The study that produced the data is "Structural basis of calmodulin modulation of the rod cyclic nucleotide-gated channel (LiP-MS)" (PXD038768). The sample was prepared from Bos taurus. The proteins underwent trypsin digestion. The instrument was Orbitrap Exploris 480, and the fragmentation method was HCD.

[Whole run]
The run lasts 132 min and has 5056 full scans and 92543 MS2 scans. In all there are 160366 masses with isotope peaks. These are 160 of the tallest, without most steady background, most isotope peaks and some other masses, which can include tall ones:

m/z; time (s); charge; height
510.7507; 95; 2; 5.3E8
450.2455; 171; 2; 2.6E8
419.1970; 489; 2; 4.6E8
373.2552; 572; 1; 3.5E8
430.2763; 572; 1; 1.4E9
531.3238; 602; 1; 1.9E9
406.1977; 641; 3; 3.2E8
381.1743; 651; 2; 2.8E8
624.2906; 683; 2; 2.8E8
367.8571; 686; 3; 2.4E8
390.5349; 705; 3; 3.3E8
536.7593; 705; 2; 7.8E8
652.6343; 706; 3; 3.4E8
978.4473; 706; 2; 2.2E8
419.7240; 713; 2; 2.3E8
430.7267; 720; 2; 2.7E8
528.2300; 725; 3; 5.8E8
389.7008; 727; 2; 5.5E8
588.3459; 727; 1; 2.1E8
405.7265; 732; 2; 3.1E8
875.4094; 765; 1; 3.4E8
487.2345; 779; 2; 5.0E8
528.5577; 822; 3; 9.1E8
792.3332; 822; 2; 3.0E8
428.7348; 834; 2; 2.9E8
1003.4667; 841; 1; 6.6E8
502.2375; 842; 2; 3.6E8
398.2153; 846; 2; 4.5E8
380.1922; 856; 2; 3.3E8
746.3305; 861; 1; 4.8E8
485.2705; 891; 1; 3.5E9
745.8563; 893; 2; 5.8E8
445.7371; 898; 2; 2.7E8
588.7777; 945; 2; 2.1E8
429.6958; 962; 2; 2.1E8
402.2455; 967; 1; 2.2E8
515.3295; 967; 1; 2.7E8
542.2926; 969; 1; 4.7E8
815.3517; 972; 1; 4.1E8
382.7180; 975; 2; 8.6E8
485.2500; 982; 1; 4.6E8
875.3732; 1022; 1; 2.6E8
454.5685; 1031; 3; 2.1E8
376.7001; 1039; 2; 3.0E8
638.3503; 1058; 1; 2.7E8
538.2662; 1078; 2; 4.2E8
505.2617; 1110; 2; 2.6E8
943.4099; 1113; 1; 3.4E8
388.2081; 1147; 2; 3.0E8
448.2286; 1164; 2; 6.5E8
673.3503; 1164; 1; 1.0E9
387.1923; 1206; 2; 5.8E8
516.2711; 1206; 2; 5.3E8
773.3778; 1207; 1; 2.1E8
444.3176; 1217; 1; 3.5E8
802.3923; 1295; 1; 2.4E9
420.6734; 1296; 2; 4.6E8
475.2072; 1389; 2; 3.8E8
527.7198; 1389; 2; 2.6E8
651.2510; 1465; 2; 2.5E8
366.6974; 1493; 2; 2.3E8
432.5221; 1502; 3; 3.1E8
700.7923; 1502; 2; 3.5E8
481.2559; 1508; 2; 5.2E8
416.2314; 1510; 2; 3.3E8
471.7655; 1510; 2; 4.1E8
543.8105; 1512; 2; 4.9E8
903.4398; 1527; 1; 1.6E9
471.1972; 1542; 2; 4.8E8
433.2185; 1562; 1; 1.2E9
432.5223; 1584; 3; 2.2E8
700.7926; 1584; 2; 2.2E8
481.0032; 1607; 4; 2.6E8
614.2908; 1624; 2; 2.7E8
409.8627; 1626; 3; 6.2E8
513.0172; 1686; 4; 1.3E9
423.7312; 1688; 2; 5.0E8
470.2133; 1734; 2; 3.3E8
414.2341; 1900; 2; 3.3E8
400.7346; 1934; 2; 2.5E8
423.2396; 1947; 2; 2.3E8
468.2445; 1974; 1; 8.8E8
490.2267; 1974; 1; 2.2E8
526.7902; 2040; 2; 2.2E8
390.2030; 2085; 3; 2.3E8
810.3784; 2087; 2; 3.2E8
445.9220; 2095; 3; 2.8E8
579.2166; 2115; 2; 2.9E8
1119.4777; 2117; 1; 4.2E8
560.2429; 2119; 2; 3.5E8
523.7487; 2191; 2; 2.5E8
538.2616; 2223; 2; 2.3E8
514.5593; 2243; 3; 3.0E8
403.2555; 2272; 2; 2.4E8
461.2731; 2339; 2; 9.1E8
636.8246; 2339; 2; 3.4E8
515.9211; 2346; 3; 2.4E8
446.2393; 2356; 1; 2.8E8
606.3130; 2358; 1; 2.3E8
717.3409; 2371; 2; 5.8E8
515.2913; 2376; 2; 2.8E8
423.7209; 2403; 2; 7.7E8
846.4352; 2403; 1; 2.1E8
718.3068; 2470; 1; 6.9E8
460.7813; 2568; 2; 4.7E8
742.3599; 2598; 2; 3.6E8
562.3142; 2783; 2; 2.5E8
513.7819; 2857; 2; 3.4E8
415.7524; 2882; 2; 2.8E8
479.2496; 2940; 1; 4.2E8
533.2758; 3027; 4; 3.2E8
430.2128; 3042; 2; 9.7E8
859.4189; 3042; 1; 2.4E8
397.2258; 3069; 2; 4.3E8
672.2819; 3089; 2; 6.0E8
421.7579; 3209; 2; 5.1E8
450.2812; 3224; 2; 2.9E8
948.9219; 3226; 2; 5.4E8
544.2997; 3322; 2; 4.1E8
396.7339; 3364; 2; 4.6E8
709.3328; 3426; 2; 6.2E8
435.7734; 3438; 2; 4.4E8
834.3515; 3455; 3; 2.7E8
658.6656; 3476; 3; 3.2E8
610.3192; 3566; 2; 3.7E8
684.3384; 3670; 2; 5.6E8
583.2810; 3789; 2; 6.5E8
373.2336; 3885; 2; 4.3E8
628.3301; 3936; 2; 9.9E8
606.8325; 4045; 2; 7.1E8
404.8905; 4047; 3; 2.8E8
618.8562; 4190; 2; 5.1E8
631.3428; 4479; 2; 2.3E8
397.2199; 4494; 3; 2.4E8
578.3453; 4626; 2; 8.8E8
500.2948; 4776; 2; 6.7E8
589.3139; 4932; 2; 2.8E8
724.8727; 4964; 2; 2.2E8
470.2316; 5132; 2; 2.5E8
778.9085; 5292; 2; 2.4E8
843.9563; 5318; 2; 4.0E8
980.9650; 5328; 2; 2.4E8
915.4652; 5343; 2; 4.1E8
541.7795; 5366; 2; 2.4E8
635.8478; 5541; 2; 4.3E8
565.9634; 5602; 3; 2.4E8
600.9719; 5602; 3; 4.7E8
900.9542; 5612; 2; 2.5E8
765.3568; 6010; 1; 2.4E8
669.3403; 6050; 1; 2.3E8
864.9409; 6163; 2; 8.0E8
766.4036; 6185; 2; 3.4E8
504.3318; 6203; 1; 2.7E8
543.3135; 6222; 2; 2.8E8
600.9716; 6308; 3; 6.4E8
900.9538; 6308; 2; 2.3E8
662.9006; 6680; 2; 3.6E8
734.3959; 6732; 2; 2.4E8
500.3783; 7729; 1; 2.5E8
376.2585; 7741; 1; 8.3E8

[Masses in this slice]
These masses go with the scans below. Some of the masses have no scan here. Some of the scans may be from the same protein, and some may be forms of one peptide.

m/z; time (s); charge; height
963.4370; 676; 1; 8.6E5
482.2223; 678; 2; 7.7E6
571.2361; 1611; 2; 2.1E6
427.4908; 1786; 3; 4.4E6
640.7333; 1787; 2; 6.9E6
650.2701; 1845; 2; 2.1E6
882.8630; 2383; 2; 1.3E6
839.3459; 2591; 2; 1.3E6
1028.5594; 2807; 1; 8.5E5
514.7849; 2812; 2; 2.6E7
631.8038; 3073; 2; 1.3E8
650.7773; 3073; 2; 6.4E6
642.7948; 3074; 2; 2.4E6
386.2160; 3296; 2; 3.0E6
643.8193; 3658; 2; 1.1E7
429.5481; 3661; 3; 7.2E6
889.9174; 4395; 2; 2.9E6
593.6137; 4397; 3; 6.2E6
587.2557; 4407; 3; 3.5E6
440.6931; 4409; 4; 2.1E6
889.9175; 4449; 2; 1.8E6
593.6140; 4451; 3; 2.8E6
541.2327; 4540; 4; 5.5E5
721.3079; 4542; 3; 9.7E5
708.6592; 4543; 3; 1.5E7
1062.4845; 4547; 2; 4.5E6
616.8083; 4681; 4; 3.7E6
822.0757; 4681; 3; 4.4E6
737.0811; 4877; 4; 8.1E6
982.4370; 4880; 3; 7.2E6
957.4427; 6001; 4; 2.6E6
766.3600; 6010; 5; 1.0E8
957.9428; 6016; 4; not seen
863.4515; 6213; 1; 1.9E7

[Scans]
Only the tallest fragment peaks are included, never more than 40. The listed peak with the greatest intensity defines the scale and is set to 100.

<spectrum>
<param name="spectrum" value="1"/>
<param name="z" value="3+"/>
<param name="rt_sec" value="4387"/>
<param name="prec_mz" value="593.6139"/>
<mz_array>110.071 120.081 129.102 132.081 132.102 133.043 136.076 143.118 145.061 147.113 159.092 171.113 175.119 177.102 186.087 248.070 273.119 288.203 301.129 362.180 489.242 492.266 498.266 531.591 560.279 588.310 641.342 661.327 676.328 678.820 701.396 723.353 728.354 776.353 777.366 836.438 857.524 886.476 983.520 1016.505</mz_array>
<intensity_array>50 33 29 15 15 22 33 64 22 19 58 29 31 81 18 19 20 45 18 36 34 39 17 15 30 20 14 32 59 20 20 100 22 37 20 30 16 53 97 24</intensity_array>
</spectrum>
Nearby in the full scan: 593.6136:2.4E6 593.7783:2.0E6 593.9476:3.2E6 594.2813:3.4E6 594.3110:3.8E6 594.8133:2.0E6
Identified fragments:
y1 +R: 175.119
y6: 723.353
y6++: 362.180
y7 +L: 836.438
b2 +SG: 145.061
b3 +Q: 273.119
immonium H: 110.071
immonium F: 120.081
immonium C(cam): 133.043
immonium Y: 136.076
Top candidate: SGQYSC[+57.0215]IFLPEH[+57.0215]AGR
Match probability: 35%
Alternatives: something unlisted 65%
Protein: Basigin (BSG, F6RFP6), if the peptide is right

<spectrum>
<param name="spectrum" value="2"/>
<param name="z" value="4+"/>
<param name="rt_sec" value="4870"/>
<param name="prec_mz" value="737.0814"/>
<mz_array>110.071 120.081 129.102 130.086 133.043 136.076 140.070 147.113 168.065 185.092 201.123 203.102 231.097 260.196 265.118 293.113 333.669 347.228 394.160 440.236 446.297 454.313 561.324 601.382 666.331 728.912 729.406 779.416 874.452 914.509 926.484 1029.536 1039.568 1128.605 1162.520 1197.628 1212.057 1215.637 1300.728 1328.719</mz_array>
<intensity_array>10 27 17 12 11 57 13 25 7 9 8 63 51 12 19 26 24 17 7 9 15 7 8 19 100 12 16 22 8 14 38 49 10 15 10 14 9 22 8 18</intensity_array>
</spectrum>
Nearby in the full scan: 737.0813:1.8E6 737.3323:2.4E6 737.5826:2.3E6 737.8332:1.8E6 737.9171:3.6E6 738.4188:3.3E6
Identified fragments:
y4: 440.236
y6 +PE: 666.331
y6++: 333.669
y7 +L: 779.416
y8 +F: 926.484
y9 +I: 1039.568
y20++: 1162.520
y21++ +V: 1212.057
b2 +TE: 231.097
b3 +Y: 394.160
a2: 203.102
internal-EY-CO: 265.118
internal-EY: 293.113
immonium H: 110.071
immonium F: 120.081
immonium C(cam): 133.043
immonium Y: 136.076
Top candidate: TEYEVDSEDRSGQYSC[+57.0215]IFLPEHAGR
Match probability: 90%
Protein: Basigin (BSG, F6RFP6)
Probable co-eluting peptide: RVVVFPTDDVSLK (2+), giving y1 147.113, y2 260.196, y3 347.228, y4 446.297, b4 454.313, y5 561.324, b5 601.382, y8 874.452, b8 914.509, b9 1029.536, b10 1128.605, b11 1215.637, b12 1328.719

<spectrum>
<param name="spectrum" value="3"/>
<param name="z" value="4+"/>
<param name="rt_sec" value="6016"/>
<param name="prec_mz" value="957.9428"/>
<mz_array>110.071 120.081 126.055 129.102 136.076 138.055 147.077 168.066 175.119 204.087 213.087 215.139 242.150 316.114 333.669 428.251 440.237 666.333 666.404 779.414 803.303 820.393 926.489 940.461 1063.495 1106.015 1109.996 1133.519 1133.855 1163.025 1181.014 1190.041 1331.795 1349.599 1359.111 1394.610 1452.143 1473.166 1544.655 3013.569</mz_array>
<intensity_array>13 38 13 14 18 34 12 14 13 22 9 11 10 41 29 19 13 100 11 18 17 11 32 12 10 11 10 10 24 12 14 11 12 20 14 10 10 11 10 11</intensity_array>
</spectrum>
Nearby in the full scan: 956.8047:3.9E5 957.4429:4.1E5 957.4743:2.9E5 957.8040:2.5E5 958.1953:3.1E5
Identified fragments:
y1 +R: 175.119
y4 +HAG: 440.237
y6 +PE: 666.333
y6++: 333.669
y7 +L: 779.414
y8 +F: 926.489
y25++: 1473.166
y29+++: 1133.519
b3 +EDA: 316.114
b24++: 1394.610
y23-NH3++: 1349.599
b21-NH3++: 1181.014
internal-PD: 213.087
immonium H: 110.071
immonium F: 120.081
immonium Y: 136.076
y29+++ isotope: 1133.855
Top candidate: EDALPDLKTEYEVDSEDRSGQYSC[+57.0215]IFLPEHAGR picked at isotope +2
Match probability: 85%
Alternatives: EDALPDLKTEYEVDSEDRSGQ[+0.9840]YSC[+57.0215]IFLPEHAGR picked at isotope +1 5%
A deamidated peptide is hard to tell from a heavier isotope of the unmodified one.
Protein: Basigin (BSG, F6RFP6)

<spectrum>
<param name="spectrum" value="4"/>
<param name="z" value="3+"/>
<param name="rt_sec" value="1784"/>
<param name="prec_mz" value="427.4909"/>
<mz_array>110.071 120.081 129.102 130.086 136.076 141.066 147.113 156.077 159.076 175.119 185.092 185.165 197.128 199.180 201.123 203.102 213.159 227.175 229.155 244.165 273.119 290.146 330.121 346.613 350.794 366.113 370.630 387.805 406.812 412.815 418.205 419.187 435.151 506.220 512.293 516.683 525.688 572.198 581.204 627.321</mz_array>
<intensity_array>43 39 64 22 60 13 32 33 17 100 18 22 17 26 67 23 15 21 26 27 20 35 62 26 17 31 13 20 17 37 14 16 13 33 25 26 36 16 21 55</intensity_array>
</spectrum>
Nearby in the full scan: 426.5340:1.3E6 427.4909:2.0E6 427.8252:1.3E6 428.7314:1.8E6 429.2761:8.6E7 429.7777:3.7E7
Identified fragments:
y1 +R: 175.119
y2 +D: 290.146
y3 +E: 419.187
y4 +S: 506.220
y8++: 525.688
y8+++: 350.794
y2-NH3: 273.119
y6-H2O++: 370.630
y7-H2O++: 435.151
y8-H2O++: 516.683
y9-H2O++: 581.204
a2: 203.102
immonium Y: 136.076
Top candidate: TEYEVDSEDR, carrying a calcium ion in place of two protons (+37.947 Da) at an undetermined site
Match probability: 90%
Protein: Basigin (BSG, F6RFP6)

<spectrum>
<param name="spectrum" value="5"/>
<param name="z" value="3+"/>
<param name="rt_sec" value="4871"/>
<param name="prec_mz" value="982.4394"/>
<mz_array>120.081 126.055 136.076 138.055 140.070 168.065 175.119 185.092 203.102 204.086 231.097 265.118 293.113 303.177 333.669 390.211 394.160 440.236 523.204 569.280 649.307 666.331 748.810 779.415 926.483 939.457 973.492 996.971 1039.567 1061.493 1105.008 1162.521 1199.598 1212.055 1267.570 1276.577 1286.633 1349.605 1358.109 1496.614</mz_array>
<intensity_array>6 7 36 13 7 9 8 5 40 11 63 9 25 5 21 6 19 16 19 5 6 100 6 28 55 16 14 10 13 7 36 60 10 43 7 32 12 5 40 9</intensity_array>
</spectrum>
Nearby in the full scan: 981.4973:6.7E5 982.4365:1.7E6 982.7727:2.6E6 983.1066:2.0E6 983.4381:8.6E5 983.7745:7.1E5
The same neutral mass as scan 2, in a different charge state and at about the same time. The peaks in common include scan 2's y4, y6, y6++, y7, y8, y9, y20++ and y21++.
Identified fragments:
y1 +R: 175.119
y3 +AG: 303.177
y4 +H: 440.236
y5 +E: 569.280
y6 +P: 666.331
y6++: 333.669
y7 +L: 779.415
y7++: 390.211
y8 +F: 926.483
y9 +I: 1039.567
y10 +C[+57.0215]: 1199.598
y11 +S: 1286.633
y16++: 939.457
y17++ +D: 996.971
y18++ +E: 1061.493
y19++ +S: 1105.008
y20++ +D: 1162.521
y21++ +V: 1212.055
y22++ +E: 1276.577
y23++ +Y: 1358.109
b2 +TE: 231.097
b3 +Y: 394.160
b4 +E: 523.204
b13: 1496.614
b13++: 748.810
y6-NH3: 649.307
y22-H2O++: 1267.570
y23-NH3++: 1349.605
a2: 203.102
internal-EY-CO: 265.118
internal-EY: 293.113
immonium F: 120.081
immonium Y: 136.076
Top candidate: TEYEVDSEDRSGQYSC[+57.0215]IFLPEHAGR
Match probability: 99%
Protein: Basigin (BSG, F6RFP6)

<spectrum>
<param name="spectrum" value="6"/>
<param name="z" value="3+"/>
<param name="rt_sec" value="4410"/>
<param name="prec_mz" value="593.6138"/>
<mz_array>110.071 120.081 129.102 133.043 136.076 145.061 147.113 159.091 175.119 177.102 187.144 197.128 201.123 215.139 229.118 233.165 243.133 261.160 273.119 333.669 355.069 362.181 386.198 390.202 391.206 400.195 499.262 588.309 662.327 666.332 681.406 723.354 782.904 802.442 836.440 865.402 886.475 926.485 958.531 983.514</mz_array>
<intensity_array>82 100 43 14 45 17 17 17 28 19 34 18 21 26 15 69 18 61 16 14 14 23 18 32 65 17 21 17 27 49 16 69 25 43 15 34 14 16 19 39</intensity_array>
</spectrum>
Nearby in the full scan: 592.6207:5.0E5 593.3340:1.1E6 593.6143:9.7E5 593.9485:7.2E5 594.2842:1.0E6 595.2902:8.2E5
Identified fragments:
y1 +R: 175.119
y6: 723.354
y6++: 362.181
y7 +L: 836.440
y8 +F: 983.514
b2 +SG: 145.061
b3 +Q: 273.119
immonium H: 110.071
immonium F: 120.081
immonium C(cam): 133.043
immonium Y: 136.076
Top candidate: SGQYSC[+57.0215]IFLPEH[+57.0215]AGR
Match probability: 35%
Alternatives: something unlisted 65%
Protein: Basigin (BSG, F6RFP6), if the peptide is right

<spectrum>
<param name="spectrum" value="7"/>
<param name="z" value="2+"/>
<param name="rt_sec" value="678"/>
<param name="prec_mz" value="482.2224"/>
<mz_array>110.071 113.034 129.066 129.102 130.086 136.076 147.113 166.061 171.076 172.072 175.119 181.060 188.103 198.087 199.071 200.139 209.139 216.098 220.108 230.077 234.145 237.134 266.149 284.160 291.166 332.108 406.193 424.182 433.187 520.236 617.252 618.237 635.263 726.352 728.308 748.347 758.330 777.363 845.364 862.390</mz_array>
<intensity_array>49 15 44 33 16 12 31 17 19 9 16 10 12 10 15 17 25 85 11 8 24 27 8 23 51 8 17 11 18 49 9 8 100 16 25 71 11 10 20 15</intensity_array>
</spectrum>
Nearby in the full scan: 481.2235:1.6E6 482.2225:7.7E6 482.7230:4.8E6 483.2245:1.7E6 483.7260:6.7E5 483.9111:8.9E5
Identified fragments:
y1 +K: 147.113
y2 +S: 234.145
y3 +G: 291.166
y4 +D: 406.193
y5 +N: 520.236
y6 +D: 635.263
y7 +I: 748.347
y8 +N: 862.390
b2 +TN: 216.098
y1-H2O: 129.102
y1-NH3: 130.086
y6-H2O: 617.252
y6-NH3: 618.237
y8-NH3: 845.364
b2-H2O: 198.087
b2-NH3: 199.071
a2: 188.103
internal-DN: 230.077
Top candidate: TNIDNDGSK
Match probability: 99%
Protein: Basigin (BSG, F6RFP6)

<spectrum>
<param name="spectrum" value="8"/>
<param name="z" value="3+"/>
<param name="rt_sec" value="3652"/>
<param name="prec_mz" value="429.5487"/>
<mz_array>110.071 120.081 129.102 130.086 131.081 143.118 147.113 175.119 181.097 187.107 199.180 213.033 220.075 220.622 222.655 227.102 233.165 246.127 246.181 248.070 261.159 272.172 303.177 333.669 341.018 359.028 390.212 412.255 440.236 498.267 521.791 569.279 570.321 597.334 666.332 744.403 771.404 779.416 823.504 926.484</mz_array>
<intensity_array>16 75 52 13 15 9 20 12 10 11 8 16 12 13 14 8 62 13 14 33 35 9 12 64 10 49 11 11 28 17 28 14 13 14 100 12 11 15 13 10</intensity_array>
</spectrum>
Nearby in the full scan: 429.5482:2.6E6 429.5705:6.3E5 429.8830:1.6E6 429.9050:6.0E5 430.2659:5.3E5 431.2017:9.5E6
Compared with scan 5, the neutral mass is about 1658.67 Da lighter. The peaks in common include scan 5's y3, y4, y5, y6, y6++, y7, y7++ and y8.
Identified fragments:
y1 +R: 175.119
y3 +AG: 303.177
y4 +H: 440.236
y4++: 220.622
y5 +E: 569.279
y6 +P: 666.332
y6++: 333.669
y7 +L: 779.416
y7++: 390.212
y8 +F: 926.484
b2 +SC[+57.0215]: 248.070
a2: 220.075
internal-PE: 227.102
internal-IF-CO: 233.165
internal-IF: 261.159
immonium H: 110.071
immonium F: 120.081
Top candidate: SC[+57.0215]IFLPEHAGR
Match probability: 99%
Protein: Basigin (BSG, F6RFP6)

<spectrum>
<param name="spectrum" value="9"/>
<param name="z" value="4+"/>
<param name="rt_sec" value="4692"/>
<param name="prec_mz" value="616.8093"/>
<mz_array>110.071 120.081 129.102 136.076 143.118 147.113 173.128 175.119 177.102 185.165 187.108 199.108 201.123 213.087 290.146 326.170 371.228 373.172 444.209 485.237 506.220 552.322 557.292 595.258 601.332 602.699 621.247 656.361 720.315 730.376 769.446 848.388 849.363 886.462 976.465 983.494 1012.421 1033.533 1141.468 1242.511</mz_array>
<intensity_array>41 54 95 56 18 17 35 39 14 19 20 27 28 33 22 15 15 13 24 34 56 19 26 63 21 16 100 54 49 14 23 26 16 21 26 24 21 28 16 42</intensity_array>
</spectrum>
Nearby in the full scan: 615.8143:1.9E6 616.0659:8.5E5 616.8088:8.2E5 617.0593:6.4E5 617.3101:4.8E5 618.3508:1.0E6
Relative to scan 4, the neutral mass is about 1183.76 Da heavier. Shared peaks include that scan's y1, y2 and y4.
Identified fragments:
y1 +R: 175.119
y2 +D: 290.146
y4 +SE: 506.220
y5 +D: 621.247
y6 +V: 720.315
y7 +E: 849.363
y8 +Y: 1012.421
y9 +E: 1141.468
y10 +T: 1242.511
y14++: 848.388
b6: 656.361
b7 +L: 769.446
a2: 185.165
internal-PD: 213.087
internal-LPD: 326.170
internal-LKE: 371.228
internal-KED: 373.172
internal-KEDA: 444.209
immonium Y: 136.076
Top candidate: VLKEDALPDLKTEYEVDSEDR
Match probability: 99%
Protein: Basigin (BSG, F6RFP6)
Probable co-eluting peptide: TVFGVEPDLTR (2+), giving b2 201.123, y5 601.332, b7 730.376, y8 886.462, y9 1033.533

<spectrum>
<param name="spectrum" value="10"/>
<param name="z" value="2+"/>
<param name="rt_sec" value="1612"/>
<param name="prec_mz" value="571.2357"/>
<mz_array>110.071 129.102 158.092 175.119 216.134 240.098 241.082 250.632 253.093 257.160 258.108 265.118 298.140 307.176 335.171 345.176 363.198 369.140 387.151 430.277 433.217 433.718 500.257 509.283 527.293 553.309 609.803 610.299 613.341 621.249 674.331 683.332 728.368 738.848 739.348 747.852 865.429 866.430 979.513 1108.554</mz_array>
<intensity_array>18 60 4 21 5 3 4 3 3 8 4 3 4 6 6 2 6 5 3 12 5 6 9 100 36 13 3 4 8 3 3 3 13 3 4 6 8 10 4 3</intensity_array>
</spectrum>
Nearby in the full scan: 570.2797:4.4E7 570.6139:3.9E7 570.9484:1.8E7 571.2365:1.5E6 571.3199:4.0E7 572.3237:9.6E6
Identified fragments:
y1 +R: 175.119
y5: 621.249
y1-NH3: 158.092
a2: 265.118
Top candidate: EYEVDSEDR
Match probability: 35%
Alternatives: something unlisted 65%
Protein: Basigin (BSG, F6RFP6), if the peptide is right

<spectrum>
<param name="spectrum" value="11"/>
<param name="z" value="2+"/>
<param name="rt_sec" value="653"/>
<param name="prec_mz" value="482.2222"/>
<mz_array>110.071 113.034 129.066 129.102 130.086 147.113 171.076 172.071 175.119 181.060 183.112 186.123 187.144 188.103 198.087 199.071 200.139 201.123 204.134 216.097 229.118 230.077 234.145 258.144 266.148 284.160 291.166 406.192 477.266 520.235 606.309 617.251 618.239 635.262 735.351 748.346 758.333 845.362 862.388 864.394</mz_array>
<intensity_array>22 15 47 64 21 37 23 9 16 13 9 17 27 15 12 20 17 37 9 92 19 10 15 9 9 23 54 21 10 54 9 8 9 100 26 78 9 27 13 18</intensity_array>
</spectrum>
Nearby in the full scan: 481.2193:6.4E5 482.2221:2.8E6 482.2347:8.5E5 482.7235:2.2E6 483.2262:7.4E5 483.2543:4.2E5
The same precursor as scan 7 and at about the same time. Recurring here: scan 7's y1, y2, y3, y4, y5, y6, y7 and y8.
Identified fragments:
y1 +K: 147.113
y2 +S: 234.145
y3 +G: 291.166
y4 +D: 406.192
y5 +N: 520.235
y6 +D: 635.262
y7 +I: 748.346
y8 +N: 862.388
b2 +TN: 216.097
y1-H2O: 129.102
y1-NH3: 130.086
y6-H2O: 617.251
y6-NH3: 618.239
y8-NH3: 845.362
b2-H2O: 198.087
b2-NH3: 199.071
a2: 188.103
internal-ID-CO: 201.123
internal-ID: 229.118
internal-DN: 230.077
Top candidate: TNIDNDGSK
Match probability: 99%
Protein: Basigin (BSG, F6RFP6)

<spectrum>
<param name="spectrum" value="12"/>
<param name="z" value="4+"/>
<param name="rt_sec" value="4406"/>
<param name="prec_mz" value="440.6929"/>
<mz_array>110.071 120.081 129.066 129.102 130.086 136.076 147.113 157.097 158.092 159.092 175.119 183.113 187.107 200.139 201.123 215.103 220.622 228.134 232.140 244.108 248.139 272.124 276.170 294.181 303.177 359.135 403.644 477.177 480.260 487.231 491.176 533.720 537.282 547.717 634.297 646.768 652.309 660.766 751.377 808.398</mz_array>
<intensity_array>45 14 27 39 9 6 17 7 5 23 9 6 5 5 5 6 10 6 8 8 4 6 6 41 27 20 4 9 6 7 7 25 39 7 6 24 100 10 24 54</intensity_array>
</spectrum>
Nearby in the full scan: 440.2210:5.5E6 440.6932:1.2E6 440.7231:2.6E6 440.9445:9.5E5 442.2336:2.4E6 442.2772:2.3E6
Identified fragments:
y1 +R: 175.119
y2 +G: 232.140
y3 +A: 303.177
y4++ +H: 220.622
y1-NH3: 158.092
immonium H: 110.071
immonium F: 120.081
immonium Y: 136.076
Top candidate: SGQYSC[+57.0215]IFLPEHAGR with a calcium ion in place of two protons (+37.947 Da) (unlocalised)
Match probability: 30%
Alternatives: something unlisted 70%
Protein: Basigin (BSG, F6RFP6), if the peptide is right

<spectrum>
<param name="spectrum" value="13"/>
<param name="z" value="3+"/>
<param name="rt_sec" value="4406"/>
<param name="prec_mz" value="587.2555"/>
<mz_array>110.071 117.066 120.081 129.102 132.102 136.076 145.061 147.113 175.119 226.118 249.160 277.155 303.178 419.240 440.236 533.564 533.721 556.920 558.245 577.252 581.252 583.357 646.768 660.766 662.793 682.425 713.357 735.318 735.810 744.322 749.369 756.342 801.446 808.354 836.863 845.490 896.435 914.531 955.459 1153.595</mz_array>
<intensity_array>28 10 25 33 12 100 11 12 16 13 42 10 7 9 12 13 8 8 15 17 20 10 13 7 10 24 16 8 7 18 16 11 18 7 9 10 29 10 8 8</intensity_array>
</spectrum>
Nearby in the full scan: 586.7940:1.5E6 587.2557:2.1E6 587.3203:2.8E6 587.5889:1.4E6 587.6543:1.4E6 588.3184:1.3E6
Compared with scan 8, the neutral mass is about 473.12 Da heavier. The peaks in common include scan 8's y1, y3 and y4.
Identified fragments:
y1 +R: 175.119
y3 +AG: 303.178
y4 +H: 440.236
y11++: 662.793
y12++ +Y: 744.322
y13++ +Q: 808.354
y14++ +G: 836.863
y14+++: 558.245
b2 +SG: 145.061
y12-H2O++: 735.318
y12-NH3++: 735.810
a2: 117.066
precursor-H2O+++: 581.252
immonium H: 110.071
immonium F: 120.081
immonium Y: 136.076
Top candidate: SGQYSC[+57.0215]IFLPEHAGR with a calcium ion in place of two protons (+37.947 Da); the site is not settled
Match probability: 90%
Protein: Basigin (BSG, F6RFP6)

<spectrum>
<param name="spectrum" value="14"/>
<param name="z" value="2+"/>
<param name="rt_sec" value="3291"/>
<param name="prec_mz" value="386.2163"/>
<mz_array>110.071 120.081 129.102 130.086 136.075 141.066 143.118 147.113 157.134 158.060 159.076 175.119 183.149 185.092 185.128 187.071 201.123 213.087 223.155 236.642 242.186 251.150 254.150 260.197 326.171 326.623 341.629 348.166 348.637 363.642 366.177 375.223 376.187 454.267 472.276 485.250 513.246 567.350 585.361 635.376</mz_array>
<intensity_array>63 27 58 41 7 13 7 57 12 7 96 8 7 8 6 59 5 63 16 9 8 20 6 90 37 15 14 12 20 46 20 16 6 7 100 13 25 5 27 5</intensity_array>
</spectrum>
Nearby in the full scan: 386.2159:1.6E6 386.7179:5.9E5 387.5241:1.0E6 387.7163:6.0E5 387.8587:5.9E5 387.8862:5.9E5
Identified fragments:
y1 +K: 147.113
y2 +L: 260.197
y3 +D: 375.223
y4 +P: 472.276
y4++: 236.642
y5 +L: 585.361
b2 +DA: 187.071
y1-H2O: 129.102
y1-NH3: 130.086
y2-H2O: 242.186
y4-H2O: 454.267
y5-H2O: 567.350
a2: 159.076
internal-AL-CO: 157.134
internal-PD-CO: 185.092
internal-AL: 185.128
internal-PD: 213.087
internal-LPD: 326.171
Top candidate: DALPDLK
Match probability: 99%
Protein: Basigin (BSG, F6RFP6)

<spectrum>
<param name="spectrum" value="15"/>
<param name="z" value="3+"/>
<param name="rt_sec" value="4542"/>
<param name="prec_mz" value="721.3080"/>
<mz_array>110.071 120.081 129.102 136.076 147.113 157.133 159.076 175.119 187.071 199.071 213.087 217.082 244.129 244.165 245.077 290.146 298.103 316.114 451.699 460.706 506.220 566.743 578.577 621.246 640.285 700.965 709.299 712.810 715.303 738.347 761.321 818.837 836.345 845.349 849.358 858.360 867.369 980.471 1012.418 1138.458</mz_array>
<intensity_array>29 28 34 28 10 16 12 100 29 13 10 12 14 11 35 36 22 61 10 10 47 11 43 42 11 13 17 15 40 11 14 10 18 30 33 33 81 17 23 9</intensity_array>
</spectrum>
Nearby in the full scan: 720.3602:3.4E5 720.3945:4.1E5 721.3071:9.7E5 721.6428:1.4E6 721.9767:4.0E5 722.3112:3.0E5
Against scan 4, this peptide measures about 881.45 Da heavier. Recurring here: scan 4's y1, y2 and y4.
Identified fragments:
y1 +R: 175.119
y2 +D: 290.146
y4 +SE: 506.220
y5 +D: 621.246
y7 +EV: 849.358
y8 +Y: 1012.418
y13++: 818.837
y14++ +P: 867.369
b2 +ED: 245.077
b3 +A: 316.114
b8++: 460.706
y14-H2O++: 858.360
b3-H2O: 298.103
b8-H2O++: 451.699
b10-H2O++: 566.743
a2: 217.082
precursor-H2O+++: 715.303
internal-DA-CO: 159.076
internal-DA: 187.071
immonium Y: 136.076
Top candidate: EDALPDLKTEYEVDSEDR and a calcium ion in place of two protons (+37.947 Da), position not fixed by the fragments
Match probability: 90%
Protein: Basigin (BSG, F6RFP6)

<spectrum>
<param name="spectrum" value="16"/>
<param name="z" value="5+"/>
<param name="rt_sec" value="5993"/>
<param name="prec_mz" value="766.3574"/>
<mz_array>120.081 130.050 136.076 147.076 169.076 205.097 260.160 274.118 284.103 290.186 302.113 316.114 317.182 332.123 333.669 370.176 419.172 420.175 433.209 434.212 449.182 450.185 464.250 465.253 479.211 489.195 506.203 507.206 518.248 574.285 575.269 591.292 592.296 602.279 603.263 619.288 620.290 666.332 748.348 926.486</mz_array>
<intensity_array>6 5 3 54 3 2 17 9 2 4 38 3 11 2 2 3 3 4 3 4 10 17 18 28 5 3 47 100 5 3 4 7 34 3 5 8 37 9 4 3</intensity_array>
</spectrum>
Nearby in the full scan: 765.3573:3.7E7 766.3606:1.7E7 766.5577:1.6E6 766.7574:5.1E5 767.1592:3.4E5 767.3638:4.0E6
Identified fragments:
y6: 666.332
y6++: 333.669
y8 +FL: 926.486
b3 +EDA: 316.114
y10-H2O++: 591.292
immonium F: 120.081
immonium Y: 136.076
Top candidate: EDALPDLKTEYEVDSEDRSGQYSC[+57.0215]IFLPEHAGR picked at isotope +1
Match probability: 55%
Alternatives: something unlisted 45%
Protein: Basigin (BSG, F6RFP6), if the peptide is right

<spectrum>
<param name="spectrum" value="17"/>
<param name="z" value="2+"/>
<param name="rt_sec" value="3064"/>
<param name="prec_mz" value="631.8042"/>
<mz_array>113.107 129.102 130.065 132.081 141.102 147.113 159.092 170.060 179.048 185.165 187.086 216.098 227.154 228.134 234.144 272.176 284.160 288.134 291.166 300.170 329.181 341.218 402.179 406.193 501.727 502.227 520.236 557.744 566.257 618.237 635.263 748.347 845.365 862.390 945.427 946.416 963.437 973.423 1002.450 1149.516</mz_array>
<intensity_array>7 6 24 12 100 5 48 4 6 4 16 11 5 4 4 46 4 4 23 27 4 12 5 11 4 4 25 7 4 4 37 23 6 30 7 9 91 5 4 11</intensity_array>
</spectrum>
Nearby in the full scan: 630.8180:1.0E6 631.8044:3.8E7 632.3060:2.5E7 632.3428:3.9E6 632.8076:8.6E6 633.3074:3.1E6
Compared with scan 7, the neutral mass is about 299.16 Da heavier. The peaks in common include scan 7's y1, y2, y3, y4, y5, y6, y7 and y8.
Identified fragments:
y1 +K: 147.113
y2 +S: 234.144
y3 +G: 291.166
y4 +D: 406.193
y5 +N: 520.236
y6 +D: 635.263
y7 +I: 748.347
y8 +N: 862.390
y9 +T: 963.437
y10 +W: 1149.516
b2 +IW: 300.170
y1-H2O: 129.102
y5-H2O: 502.227
y6-NH3: 618.237
y8-NH3: 845.365
y9-H2O: 945.427
y9-NH3: 946.416
y10-H2O++: 566.257
a2: 272.176
internal-TN: 216.098
internal-NI: 228.134
internal-WT: 288.134
internal-TNI: 329.181
internal-WTN: 402.179
immonium W: 159.092
Top candidate: IWTNIDNDGSK
Match probability: 99%
Protein: Basigin (BSG, F6RFP6)

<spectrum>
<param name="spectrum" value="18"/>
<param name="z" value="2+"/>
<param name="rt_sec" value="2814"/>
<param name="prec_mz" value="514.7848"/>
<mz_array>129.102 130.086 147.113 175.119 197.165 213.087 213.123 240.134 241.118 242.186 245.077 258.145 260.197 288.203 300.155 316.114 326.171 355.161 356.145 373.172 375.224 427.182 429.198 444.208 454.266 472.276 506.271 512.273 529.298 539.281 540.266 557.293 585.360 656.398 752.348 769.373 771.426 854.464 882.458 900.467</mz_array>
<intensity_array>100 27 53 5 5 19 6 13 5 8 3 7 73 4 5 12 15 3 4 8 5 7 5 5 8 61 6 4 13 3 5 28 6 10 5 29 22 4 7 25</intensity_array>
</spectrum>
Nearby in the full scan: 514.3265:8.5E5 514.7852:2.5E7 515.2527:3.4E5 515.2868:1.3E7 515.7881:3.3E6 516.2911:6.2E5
Compared with scan 14, the neutral mass is about 257.14 Da heavier. The peaks in common include scan 14's y1, y2, y3, y4 and y5. Moved by the same mass: scan 14's b2 to 444.208 (b4 here).
Identified fragments:
y1 +K: 147.113
y2 +L: 260.197
y3 +D: 375.224
y4 +P: 472.276
y5 +L: 585.360
y6 +A: 656.398
y7 +D: 771.426
y8 +E: 900.467
b2 +KE: 258.145
b3 +D: 373.172
b4 +A: 444.208
b5 +L: 557.293
b7 +PD: 769.373
b8 +L: 882.458
y1-H2O: 129.102
y1-NH3: 130.086
y2-H2O: 242.186
y4-H2O: 454.266
b2-H2O: 240.134
b2-NH3: 241.118
b3-H2O: 355.161
b3-NH3: 356.145
b4-NH3: 427.182
b5-H2O: 539.281
b5-NH3: 540.266
b7-NH3: 752.348
a5: 529.298
a8: 854.464
precursor-NH3++: 506.271
internal-PD: 213.087
internal-ED: 245.077
internal-DAL: 300.155
internal-EDA: 316.114
internal-LPD: 326.171
internal-EDAL: 429.198
Top candidate: KEDALPDLK
Match probability: 99%
Protein: Basigin (BSG, F6RFP6)

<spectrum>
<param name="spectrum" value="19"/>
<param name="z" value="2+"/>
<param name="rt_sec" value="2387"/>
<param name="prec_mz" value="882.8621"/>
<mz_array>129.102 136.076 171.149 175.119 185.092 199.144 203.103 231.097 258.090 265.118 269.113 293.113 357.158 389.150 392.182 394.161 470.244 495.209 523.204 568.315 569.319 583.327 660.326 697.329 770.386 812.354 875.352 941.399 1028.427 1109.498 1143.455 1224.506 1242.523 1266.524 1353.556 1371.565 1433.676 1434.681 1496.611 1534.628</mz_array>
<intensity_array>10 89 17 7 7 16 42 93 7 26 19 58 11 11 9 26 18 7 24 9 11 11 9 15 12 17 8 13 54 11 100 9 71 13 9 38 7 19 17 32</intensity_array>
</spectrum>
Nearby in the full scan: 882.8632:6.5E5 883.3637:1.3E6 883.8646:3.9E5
Compared with scan 5, the neutral mass is about 1180.59 Da lighter. Shared peaks include scan 5's b2, b3, b4 and b13.
Identified fragments:
y2 +YS: 269.113
y6: 697.329
y7 +D: 812.354
y8 +E: 941.399
y9 +S: 1028.427
y10 +D: 1143.455
y11 +V: 1242.523
y12 +E: 1371.565
y13 +Y: 1534.628
b2 +TE: 231.097
b3 +Y: 394.161
b4 +E: 523.204
b10: 1224.506
b13 +SGQ: 1496.611
y12-H2O: 1353.556
a2: 203.103
a4: 495.209
internal-EY-CO: 265.118
internal-EY: 293.113
internal-YEV: 392.182
immonium Y: 136.076
Top candidate: TEYEVDSEDRSGQYS
Match probability: 99%
Protein: Basigin (BSG, F6RFP6)

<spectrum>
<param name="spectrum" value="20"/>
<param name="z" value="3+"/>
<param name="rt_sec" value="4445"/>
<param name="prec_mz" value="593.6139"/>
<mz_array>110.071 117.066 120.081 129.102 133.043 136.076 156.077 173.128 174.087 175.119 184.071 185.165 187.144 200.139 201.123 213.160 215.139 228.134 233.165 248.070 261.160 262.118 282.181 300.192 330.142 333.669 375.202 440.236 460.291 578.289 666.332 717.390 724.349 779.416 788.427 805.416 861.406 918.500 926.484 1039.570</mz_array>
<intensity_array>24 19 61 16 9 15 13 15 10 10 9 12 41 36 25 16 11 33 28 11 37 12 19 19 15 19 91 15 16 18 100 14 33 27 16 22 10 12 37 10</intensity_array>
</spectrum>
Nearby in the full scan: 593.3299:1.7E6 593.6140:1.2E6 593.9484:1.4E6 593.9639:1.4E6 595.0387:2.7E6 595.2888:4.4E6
Relative to scan 8, this peptide measures about 492.20 Da heavier. Shared peaks include that scan's y1, y4, y6, y6++, y7 and y8.
Identified fragments:
y1 +R: 175.119
y4 +HAG: 440.236
y6 +PE: 666.332
y6++: 333.669
y7 +L: 779.416
y8 +F: 926.484
y9 +I: 1039.570
b3 +[+57.0215]-SGQ: 330.142
b2-H2O: 184.071
a1: 117.066
a2: 174.087
immonium H: 110.071
immonium F: 120.081
immonium C(cam): 133.043
immonium Y: 136.076
Top candidate: [+57.0215]-SGQYSC[+57.0215]IFLPEHAGR
Match probability: 70%
Alternatives: something unlisted 30%
Protein: Basigin (BSG, F6RFP6), if the peptide is right

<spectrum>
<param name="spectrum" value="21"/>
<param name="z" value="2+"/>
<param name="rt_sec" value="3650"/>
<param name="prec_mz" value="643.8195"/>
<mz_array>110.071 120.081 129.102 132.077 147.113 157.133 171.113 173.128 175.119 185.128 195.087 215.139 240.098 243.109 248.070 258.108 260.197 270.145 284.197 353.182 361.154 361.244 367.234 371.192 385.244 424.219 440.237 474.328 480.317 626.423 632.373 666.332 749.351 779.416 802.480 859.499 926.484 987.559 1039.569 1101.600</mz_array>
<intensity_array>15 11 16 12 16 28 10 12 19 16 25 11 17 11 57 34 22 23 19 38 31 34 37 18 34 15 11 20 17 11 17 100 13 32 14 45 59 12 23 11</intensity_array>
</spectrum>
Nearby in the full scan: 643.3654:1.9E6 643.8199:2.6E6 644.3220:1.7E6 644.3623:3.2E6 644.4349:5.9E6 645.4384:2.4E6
The same neutral mass as scan 8, in a different charge state and at about the same time. Shared peaks include that scan's b2, y1, y4, y6, y7 and y8.
Identified fragments:
y1 +R: 175.119
y4 +HAG: 440.237
y6 +PE: 666.332
y7 +L: 779.416
y8 +F: 926.484
y9 +I: 1039.569
b2 +SC[+57.0215]: 248.070
b3 +I: 361.154
immonium H: 110.071
immonium F: 120.081
Top candidate: SC[+57.0215]IFLPEHAGR
Match probability: 99%
Protein: Basigin (BSG, F6RFP6)

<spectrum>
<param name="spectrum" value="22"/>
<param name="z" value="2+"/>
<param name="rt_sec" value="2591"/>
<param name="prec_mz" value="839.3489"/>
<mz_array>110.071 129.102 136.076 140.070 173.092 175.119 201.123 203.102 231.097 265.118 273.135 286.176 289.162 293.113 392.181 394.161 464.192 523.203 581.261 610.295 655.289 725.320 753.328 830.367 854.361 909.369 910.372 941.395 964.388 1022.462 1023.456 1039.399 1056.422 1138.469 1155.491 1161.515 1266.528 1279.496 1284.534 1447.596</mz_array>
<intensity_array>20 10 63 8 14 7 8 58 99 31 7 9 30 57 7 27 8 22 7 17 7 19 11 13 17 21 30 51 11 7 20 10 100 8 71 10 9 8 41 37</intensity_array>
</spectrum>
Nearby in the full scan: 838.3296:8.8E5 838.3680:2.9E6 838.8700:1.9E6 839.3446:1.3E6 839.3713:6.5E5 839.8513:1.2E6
Compared with scan 19, this peptide measures about 87.03 Da lighter. Recurring here: scan 19's b2, b3 and b4. Shifted by that mass: that scan's y6 to 610.295 (y5 here), y7 to 725.320 (y6 here), y8 to 854.361 (y7 here), y9 to 941.395 (y8 here), y10 to 1056.422 (y9 here).
Identified fragments:
y5: 610.295
y6 +D: 725.320
y7 +E: 854.361
y8 +S: 941.395
y9 +D: 1056.422
y10 +V: 1155.491
y11 +E: 1284.534
y12 +Y: 1447.596
b2 +TE: 231.097
b3 +Y: 394.161
b4 +E: 523.203
y2-NH3: 293.113
y9-NH3: 1039.399
y10-NH3: 1138.469
y11-H2O: 1266.528
a2: 203.102
internal-YEV: 392.181
immonium Y: 136.076
Top candidate: TEYEVDSEDRSGQY
Match probability: 99%
Protein: Basigin (BSG, F6RFP6)

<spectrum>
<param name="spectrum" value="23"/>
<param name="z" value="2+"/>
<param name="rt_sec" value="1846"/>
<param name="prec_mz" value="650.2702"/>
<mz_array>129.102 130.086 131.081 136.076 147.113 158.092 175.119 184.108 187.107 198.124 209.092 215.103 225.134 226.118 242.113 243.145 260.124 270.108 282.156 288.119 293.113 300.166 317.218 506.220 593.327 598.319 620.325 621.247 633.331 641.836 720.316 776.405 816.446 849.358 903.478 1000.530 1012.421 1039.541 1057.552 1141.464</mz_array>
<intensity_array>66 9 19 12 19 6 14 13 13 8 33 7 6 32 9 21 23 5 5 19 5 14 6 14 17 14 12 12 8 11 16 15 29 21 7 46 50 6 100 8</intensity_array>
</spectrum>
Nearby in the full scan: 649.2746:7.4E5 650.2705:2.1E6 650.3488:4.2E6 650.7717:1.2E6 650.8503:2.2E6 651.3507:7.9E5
Against scan 9, this peptide measures about 1164.68 Da lighter. The peaks in common include scan 9's y1, y4, y5, y6, y7, y8 and y9.
Identified fragments:
y1 +R: 175.119
y4 +SED: 506.220
y5 +D: 621.247
y6 +V: 720.316
y7 +E: 849.358
y8 +Y: 1012.421
y9 +E: 1141.464
b2 +[+57.0215]-TE: 288.119
y1-NH3: 158.092
b2-H2O: 270.108
a1: 131.081
a2: 260.124
immonium Y: 136.076
Top candidate: [+57.0215]-TEYEVDSEDR
Match probability: 80%
Alternatives: something unlisted 20%
Protein: Basigin (BSG, F6RFP6), if the peptide is right

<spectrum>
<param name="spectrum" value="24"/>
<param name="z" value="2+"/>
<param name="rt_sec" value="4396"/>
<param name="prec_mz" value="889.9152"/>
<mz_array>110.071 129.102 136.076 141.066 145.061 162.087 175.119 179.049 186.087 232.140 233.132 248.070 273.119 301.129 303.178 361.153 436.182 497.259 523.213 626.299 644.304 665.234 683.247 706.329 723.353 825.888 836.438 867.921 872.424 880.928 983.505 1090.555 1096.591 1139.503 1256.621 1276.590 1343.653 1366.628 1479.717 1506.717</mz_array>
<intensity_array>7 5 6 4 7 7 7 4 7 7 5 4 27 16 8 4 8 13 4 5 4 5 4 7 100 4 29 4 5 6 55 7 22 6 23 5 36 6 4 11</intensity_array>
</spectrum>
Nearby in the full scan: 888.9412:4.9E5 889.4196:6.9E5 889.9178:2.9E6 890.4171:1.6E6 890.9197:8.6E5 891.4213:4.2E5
Against scan 13, this peptide measures about 19.07 Da heavier. Recurring here: scan 13's b2, y1 and y3.
Identified fragments:
y1 +R: 175.119
y2 +G: 232.140
y3 +A: 303.178
y4 +H[+57.0215]: 497.259
y5 +E: 626.299
y6 +P: 723.353
y7 +L: 836.438
y8 +F: 983.505
y9 +I: 1096.591
y10 +C[+57.0215]: 1256.621
y11 +S: 1343.653
y12 +Y: 1506.717
b2 +SG: 145.061
b3 +Q: 273.119
b4 +Y: 436.182
b5 +S: 523.213
b6 +C[+57.0215]: 683.247
y6-NH3: 706.329
b6-H2O: 665.234
internal-GQ: 186.087
internal-SC[+57.0215]: 248.070
internal-SC[+57.0215]I: 361.153
immonium H: 110.071
immonium Y: 136.076
Top candidate: SGQYSC[+57.0215]IFLPEH[+57.0215]AGR
Match probability: 90%
Protein: Basigin (BSG, F6RFP6)

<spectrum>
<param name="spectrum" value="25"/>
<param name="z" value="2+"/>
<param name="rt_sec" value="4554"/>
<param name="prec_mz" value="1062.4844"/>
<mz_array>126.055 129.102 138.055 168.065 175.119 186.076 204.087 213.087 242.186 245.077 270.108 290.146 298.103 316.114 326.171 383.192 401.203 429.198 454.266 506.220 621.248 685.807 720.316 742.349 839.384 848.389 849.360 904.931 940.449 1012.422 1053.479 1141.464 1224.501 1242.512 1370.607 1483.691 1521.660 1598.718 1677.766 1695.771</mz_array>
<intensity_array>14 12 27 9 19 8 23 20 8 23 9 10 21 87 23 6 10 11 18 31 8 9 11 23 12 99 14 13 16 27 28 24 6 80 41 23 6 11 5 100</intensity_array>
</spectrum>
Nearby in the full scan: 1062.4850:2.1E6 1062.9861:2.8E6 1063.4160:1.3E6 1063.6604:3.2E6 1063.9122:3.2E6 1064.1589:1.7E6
Against scan 15, this peptide measures about 37.95 Da lighter. The peaks in common include scan 15's b2, b3, y1, y2, y4, y5, y7 and y8. Moved by the same mass, divided by the ion's charge: that scan's y14++ to 848.389.
Identified fragments:
y1 +R: 175.119
y2 +D: 290.146
y4 +SE: 506.220
y5 +D: 621.248
y6 +V: 720.316
y7 +E: 849.360
y8 +Y: 1012.422
y9 +E: 1141.464
y10 +T: 1242.512
y11 +K: 1370.607
y11++: 685.807
y12 +L: 1483.691
y12++: 742.349
y13 +D: 1598.718
y14 +P: 1695.771
y14++: 848.389
y15++ +L: 904.931
y16++ +A: 940.449
b2 +ED: 245.077
b3 +A: 316.114
b4 +L: 429.198
y10-H2O: 1224.501
y14-H2O: 1677.766
y14-H2O++: 839.384
b3-H2O: 298.103
a4: 401.203
precursor-H2O++: 1053.479
internal-PD: 213.087
internal-LK: 242.186
internal-LPD: 326.171
internal-PDLK: 454.266
Top candidate: EDALPDLKTEYEVDSEDR
Match probability: 99%
Protein: Basigin (BSG, F6RFP6)

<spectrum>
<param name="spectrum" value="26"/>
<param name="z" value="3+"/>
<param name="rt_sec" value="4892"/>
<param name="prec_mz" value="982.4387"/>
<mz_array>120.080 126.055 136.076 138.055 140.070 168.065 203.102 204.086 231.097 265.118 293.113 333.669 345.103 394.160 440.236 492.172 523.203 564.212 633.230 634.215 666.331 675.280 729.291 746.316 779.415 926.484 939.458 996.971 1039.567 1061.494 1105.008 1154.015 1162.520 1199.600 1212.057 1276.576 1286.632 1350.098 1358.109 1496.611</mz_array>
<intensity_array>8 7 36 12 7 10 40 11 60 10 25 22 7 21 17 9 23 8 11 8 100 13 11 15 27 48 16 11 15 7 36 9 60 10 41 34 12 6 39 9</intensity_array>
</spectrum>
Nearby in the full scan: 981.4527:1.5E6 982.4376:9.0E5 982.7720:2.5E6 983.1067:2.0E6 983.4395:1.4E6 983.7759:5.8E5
Same precursor as scan 5 and at about the same time. Shared peaks include scan 5's y16++, y17++, y18++, y19++, y20++, y21++, y22++ and y23++.
Identified fragments:
y4: 440.236
y6 +PE: 666.331
y6++: 333.669
y7 +L: 779.415
y8 +F: 926.484
y9 +I: 1039.567
y10 +C[+57.0215]: 1199.600
y11 +S: 1286.632
y16++: 939.458
y17++ +D: 996.971
y18++ +E: 1061.494
y19++ +S: 1105.008
y20++ +D: 1162.520
y21++ +V: 1212.057
y22++ +E: 1276.576
y23++ +Y: 1358.109
b2 +TE: 231.097
b3 +Y: 394.160
b4 +E: 523.203
b13: 1496.611
y20-NH3++: 1154.015
a2: 203.102
internal-EY-CO: 265.118
internal-EY: 293.113
immonium F: 120.080
immonium Y: 136.076
Top candidate: TEYEVDSEDRSGQYSC[+57.0215]IFLPEHAGR
Match probability: 99%
Protein: Basigin (BSG, F6RFP6)

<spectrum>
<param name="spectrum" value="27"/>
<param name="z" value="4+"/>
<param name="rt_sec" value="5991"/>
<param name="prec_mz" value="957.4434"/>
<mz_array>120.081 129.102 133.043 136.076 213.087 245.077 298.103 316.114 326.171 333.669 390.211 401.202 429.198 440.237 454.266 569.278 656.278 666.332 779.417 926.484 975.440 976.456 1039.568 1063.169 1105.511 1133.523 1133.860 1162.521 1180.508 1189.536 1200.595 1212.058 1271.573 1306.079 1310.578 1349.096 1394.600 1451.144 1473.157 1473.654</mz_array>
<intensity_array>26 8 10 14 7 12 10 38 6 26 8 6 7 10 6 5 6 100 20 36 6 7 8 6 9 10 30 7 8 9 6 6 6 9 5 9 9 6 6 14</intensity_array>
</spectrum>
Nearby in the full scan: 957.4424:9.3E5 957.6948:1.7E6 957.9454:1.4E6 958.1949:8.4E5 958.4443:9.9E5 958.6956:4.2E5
Compared with scan 2, the neutral mass is about 881.45 Da heavier. Recurring here: scan 2's y4, y6, y6++, y7, y8, y9, y20++ and y21++.
Identified fragments:
y4: 440.237
y5 +E: 569.278
y6 +P: 666.332
y6++: 333.669
y7 +L: 779.417
y7++: 390.211
y8 +F: 926.484
y9 +I: 1039.568
y20++: 1162.521
y21++ +V: 1212.058
y25++: 1473.157
y29+++: 1133.523
b2 +ED: 245.077
b3 +A: 316.114
b4 +L: 429.198
b21++: 1189.536
b24++ +YSC[+57.0215]: 1394.600
b25++ +I: 1451.144
y23-H2O++: 1349.096
b3-H2O: 298.103
b23-NH3++: 1306.079
a4: 401.202
internal-PD: 213.087
internal-LPD: 326.171
internal-PDLK: 454.266
immonium F: 120.081
immonium C(cam): 133.043
immonium Y: 136.076
y29+++ isotope: 1133.860
y25++ isotope: 1473.654
Top candidate: EDALPDLKTEYEVDSEDRSGQYSC[+57.0215]IFLPEHAGR
Match probability: 90%
Protein: Basigin (BSG, F6RFP6)

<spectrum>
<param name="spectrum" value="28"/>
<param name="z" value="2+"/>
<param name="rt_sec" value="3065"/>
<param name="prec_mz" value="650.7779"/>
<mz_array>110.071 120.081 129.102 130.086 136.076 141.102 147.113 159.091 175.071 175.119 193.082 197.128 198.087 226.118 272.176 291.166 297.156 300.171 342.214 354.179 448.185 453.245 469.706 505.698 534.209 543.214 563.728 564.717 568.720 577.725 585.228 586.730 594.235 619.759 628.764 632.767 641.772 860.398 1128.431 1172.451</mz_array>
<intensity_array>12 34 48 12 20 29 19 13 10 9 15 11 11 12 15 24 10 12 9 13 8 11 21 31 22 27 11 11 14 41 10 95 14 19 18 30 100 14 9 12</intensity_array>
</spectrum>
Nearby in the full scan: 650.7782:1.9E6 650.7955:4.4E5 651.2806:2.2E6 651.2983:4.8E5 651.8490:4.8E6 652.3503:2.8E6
Identified fragments:
y1 +K: 147.113
y3 +GS: 291.166
y10++: 594.235
b2 +IW: 300.171
y1-H2O: 129.102
y1-NH3: 130.086
y10-H2O++: 585.228
a2: 272.176
precursor-H2O++: 641.772
immonium W: 159.091
Top candidate: IWTNIDNDGSK plus a calcium ion in place of two protons (+37.947 Da), site not determined
Match probability: 40%
Alternatives: something unlisted 60%
Protein: Basigin (BSG, F6RFP6), if the peptide is right

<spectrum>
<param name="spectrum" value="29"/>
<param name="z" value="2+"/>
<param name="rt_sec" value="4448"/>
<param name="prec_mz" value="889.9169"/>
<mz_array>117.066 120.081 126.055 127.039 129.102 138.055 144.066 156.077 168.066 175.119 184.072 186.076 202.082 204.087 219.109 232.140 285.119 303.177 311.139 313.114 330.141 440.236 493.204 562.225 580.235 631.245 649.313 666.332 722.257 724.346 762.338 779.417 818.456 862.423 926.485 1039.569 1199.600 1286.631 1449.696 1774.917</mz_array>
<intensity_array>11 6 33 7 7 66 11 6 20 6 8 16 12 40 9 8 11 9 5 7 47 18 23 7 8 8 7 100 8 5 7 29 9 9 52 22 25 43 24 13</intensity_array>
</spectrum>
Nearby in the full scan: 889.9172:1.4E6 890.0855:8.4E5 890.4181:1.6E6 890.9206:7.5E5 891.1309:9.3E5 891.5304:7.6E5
The same precursor as scan 24. A modification may sit on another residue here, which would move the fragments between the two sites. Recurring here: scan 24's y1, y2 and y3.
Identified fragments:
y1 +R: 175.119
y2 +G: 232.140
y3 +A: 303.177
y4 +H: 440.236
y6 +PE: 666.332
y7 +L: 779.417
y8 +F: 926.485
y9 +I: 1039.569
y10 +C[+57.0215]: 1199.600
y11 +S: 1286.631
y12 +Y: 1449.696
b2 +[+57.0215]-SG: 202.082
b3 +Q: 330.141
b4 +Y: 493.204
b5 +S: 580.235
b2-H2O: 184.072
b3-NH3: 313.114
b5-H2O: 562.225
b6-H2O: 722.257
a1: 117.066
immonium F: 120.081
Top candidate: [+57.0215]-SGQYSC[+57.0215]IFLPEHAGR
Match probability: 75%
Alternatives: something unlisted 25%
Protein: Basigin (BSG, F6RFP6), if the peptide is right

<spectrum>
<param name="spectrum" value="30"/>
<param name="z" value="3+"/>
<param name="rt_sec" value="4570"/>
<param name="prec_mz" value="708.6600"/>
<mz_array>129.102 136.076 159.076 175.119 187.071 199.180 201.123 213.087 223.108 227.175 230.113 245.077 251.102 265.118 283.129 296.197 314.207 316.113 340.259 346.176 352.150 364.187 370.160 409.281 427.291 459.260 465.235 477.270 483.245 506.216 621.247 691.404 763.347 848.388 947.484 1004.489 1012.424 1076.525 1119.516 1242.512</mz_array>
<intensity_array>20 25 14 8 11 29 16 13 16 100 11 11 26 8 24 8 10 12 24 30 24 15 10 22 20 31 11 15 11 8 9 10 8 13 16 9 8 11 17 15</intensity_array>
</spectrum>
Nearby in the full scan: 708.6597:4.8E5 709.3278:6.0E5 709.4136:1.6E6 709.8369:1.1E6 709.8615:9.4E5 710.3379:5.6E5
The same neutral mass as scan 25, at another charge and at about the same time. Shared peaks include scan 25's b2, b3, y1, y4, y5, y8, y10 and y14++.
Identified fragments:
y1 +R: 175.119
y4 +SED: 506.216
y5 +D: 621.247
y8 +YEV: 1012.424
y10 +TE: 1242.512
y14++: 848.388
b2 +ED: 245.077
b3 +A: 316.113
y6-NH3++: 352.150
b9-H2O++: 483.245
immonium Y: 136.076
Top candidate: EDALPDLKTEYEVDSEDR
Match probability: 90%
Protein: Basigin (BSG, F6RFP6)

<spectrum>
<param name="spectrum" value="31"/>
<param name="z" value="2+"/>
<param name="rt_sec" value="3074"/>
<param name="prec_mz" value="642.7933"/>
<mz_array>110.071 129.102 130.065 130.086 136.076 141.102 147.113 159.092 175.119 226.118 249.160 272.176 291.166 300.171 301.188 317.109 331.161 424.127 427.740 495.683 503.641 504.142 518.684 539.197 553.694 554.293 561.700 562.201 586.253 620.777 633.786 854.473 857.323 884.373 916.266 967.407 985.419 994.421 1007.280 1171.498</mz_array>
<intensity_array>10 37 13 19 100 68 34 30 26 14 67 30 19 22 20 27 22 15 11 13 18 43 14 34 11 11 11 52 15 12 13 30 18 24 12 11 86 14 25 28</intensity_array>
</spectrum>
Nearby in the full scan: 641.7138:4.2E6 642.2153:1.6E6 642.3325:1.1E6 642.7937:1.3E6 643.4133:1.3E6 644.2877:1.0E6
Against scan 17, this peptide measures about 21.98 Da heavier. The peaks in common include scan 17's b2, y1 and y3. Moved by the same mass: that scan's y8 to 884.373, y9 to 985.419, y10 to 1171.498.
Identified fragments:
y1 +K: 147.113
y3 +GS: 291.166
y8: 884.373
y9 +T: 985.419
y10 +W: 1171.498
y10++: 586.253
b2 +IW: 300.171
b8: 994.421
y1-H2O: 129.102
y1-NH3: 130.086
y9-H2O: 967.407
a2: 272.176
precursor-H2O++: 633.786
immonium W: 159.092
Top candidate: IWTNIDNDGSK, carrying a sodium ion in place of a proton (+21.982 Da) at an undetermined site
Match probability: 90%
Protein: Basigin (BSG, F6RFP6)

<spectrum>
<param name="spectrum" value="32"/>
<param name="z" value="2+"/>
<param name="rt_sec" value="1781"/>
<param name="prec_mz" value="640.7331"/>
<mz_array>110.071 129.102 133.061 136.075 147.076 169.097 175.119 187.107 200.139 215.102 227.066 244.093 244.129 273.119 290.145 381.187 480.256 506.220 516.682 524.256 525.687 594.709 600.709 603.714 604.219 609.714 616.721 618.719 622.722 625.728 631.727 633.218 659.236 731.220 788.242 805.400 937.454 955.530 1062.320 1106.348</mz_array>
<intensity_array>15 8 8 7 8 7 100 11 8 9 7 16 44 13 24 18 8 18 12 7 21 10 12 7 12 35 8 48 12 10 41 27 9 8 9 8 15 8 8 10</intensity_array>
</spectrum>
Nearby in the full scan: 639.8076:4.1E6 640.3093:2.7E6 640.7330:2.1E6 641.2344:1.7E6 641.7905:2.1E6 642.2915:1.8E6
Identified fragments:
y1 +R: 175.119
y2 +D: 290.145
y4 +SE: 506.220
y8++: 525.687
b9: 1106.348
y2-NH3: 273.119
y5-NH3: 604.219
y8-H2O++: 516.682
precursor-H2O++: 631.727
immonium Y: 136.075
Top candidate: TEYEVDSEDR with a calcium ion in place of two protons (+37.947 Da); the site is not settled
Match probability: 40%
Alternatives: something unlisted 60%
Protein: Basigin (BSG, F6RFP6), if the peptide is right

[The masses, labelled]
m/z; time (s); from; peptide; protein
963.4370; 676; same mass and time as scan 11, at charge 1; TNIDNDGSK; BSG
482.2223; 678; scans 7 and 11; TNIDNDGSK; BSG
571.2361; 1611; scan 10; EYEVDSEDR (only a guess); BSG, if the peptide is right
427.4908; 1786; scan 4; TEYEVDSEDR and a calcium ion in place of two protons (+37.947 Da), position not fixed by the fragments; BSG
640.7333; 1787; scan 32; TEYEVDSEDR plus a calcium ion in place of two protons (+37.947 Da), site not determined (only a guess); BSG, if the peptide is right
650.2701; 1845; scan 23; [+57.0215]-TEYEVDSEDR (uncertain); BSG, if the peptide is right
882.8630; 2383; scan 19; TEYEVDSEDRSGQYS; BSG
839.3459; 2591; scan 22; TEYEVDSEDRSGQY; BSG
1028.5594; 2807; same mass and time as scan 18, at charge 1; KEDALPDLK; BSG
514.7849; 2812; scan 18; KEDALPDLK; BSG
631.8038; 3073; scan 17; IWTNIDNDGSK; BSG
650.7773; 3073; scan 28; IWTNIDNDGSK + a calcium ion in place of two protons (+37.947 Da) (site open) (only a guess); BSG, if the peptide is right
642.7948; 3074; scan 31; IWTNIDNDGSK + a sodium ion in place of a proton (+21.982 Da) (site open); BSG
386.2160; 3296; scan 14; DALPDLK; BSG
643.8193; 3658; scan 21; SC[+57.0215]IFLPEHAGR; BSG
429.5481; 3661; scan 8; SC[+57.0215]IFLPEHAGR; BSG
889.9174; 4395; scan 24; SGQYSC[+57.0215]IFLPEH[+57.0215]AGR; BSG
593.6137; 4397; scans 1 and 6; SGQYSC[+57.0215]IFLPEH[+57.0215]AGR (only a guess); BSG, if the peptide is right
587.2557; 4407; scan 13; SGQYSC[+57.0215]IFLPEHAGR + a calcium ion in place of two protons (+37.947 Da) (site open); BSG
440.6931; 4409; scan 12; SGQYSC[+57.0215]IFLPEHAGR plus a calcium ion in place of two protons (+37.947 Da), site not determined (only a guess); BSG, if the peptide is right
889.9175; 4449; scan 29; [+57.0215]-SGQYSC[+57.0215]IFLPEHAGR (uncertain); BSG, if the peptide is right
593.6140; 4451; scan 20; [+57.0215]-SGQYSC[+57.0215]IFLPEHAGR (uncertain); BSG, if the peptide is right
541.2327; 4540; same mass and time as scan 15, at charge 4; EDALPDLKTEYEVDSEDR, carrying a calcium ion in place of two protons (+37.947 Da) at an undetermined site; BSG
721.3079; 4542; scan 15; EDALPDLKTEYEVDSEDR with a calcium ion in place of two protons (+37.947 Da); the site is not settled; BSG
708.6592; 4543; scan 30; EDALPDLKTEYEVDSEDR; BSG
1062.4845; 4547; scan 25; EDALPDLKTEYEVDSEDR; BSG
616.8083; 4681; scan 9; VLKEDALPDLKTEYEVDSEDR; BSG
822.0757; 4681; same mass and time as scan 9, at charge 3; VLKEDALPDLKTEYEVDSEDR; BSG
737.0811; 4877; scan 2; TEYEVDSEDRSGQYSC[+57.0215]IFLPEHAGR; BSG
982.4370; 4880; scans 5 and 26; TEYEVDSEDRSGQYSC[+57.0215]IFLPEHAGR; BSG
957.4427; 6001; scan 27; EDALPDLKTEYEVDSEDRSGQYSC[+57.0215]IFLPEHAGR; BSG
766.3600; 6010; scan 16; EDALPDLKTEYEVDSEDRSGQYSC[+57.0215]IFLPEHAGR picked at isotope +1 (uncertain); BSG, if the peptide is right
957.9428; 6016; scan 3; EDALPDLKTEYEVDSEDRSGQYSC[+57.0215]IFLPEHAGR picked at isotope +2; BSG
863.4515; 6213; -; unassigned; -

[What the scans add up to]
- Scans 2, 3, 4, 5, 7, 8, 9, 11, 13, 14, 15, 17, 18, 19, 21, 22, 24, 25, 26, 27, 30 and 31: 13 peptides of Basigin (BSG, F6RFP6). These scans cover residues 75-85 and 110-145 of its 320 residues. Scans 1, 6, 10, 12, 16, 20, 23, 28, 29 and 32 may belong here too.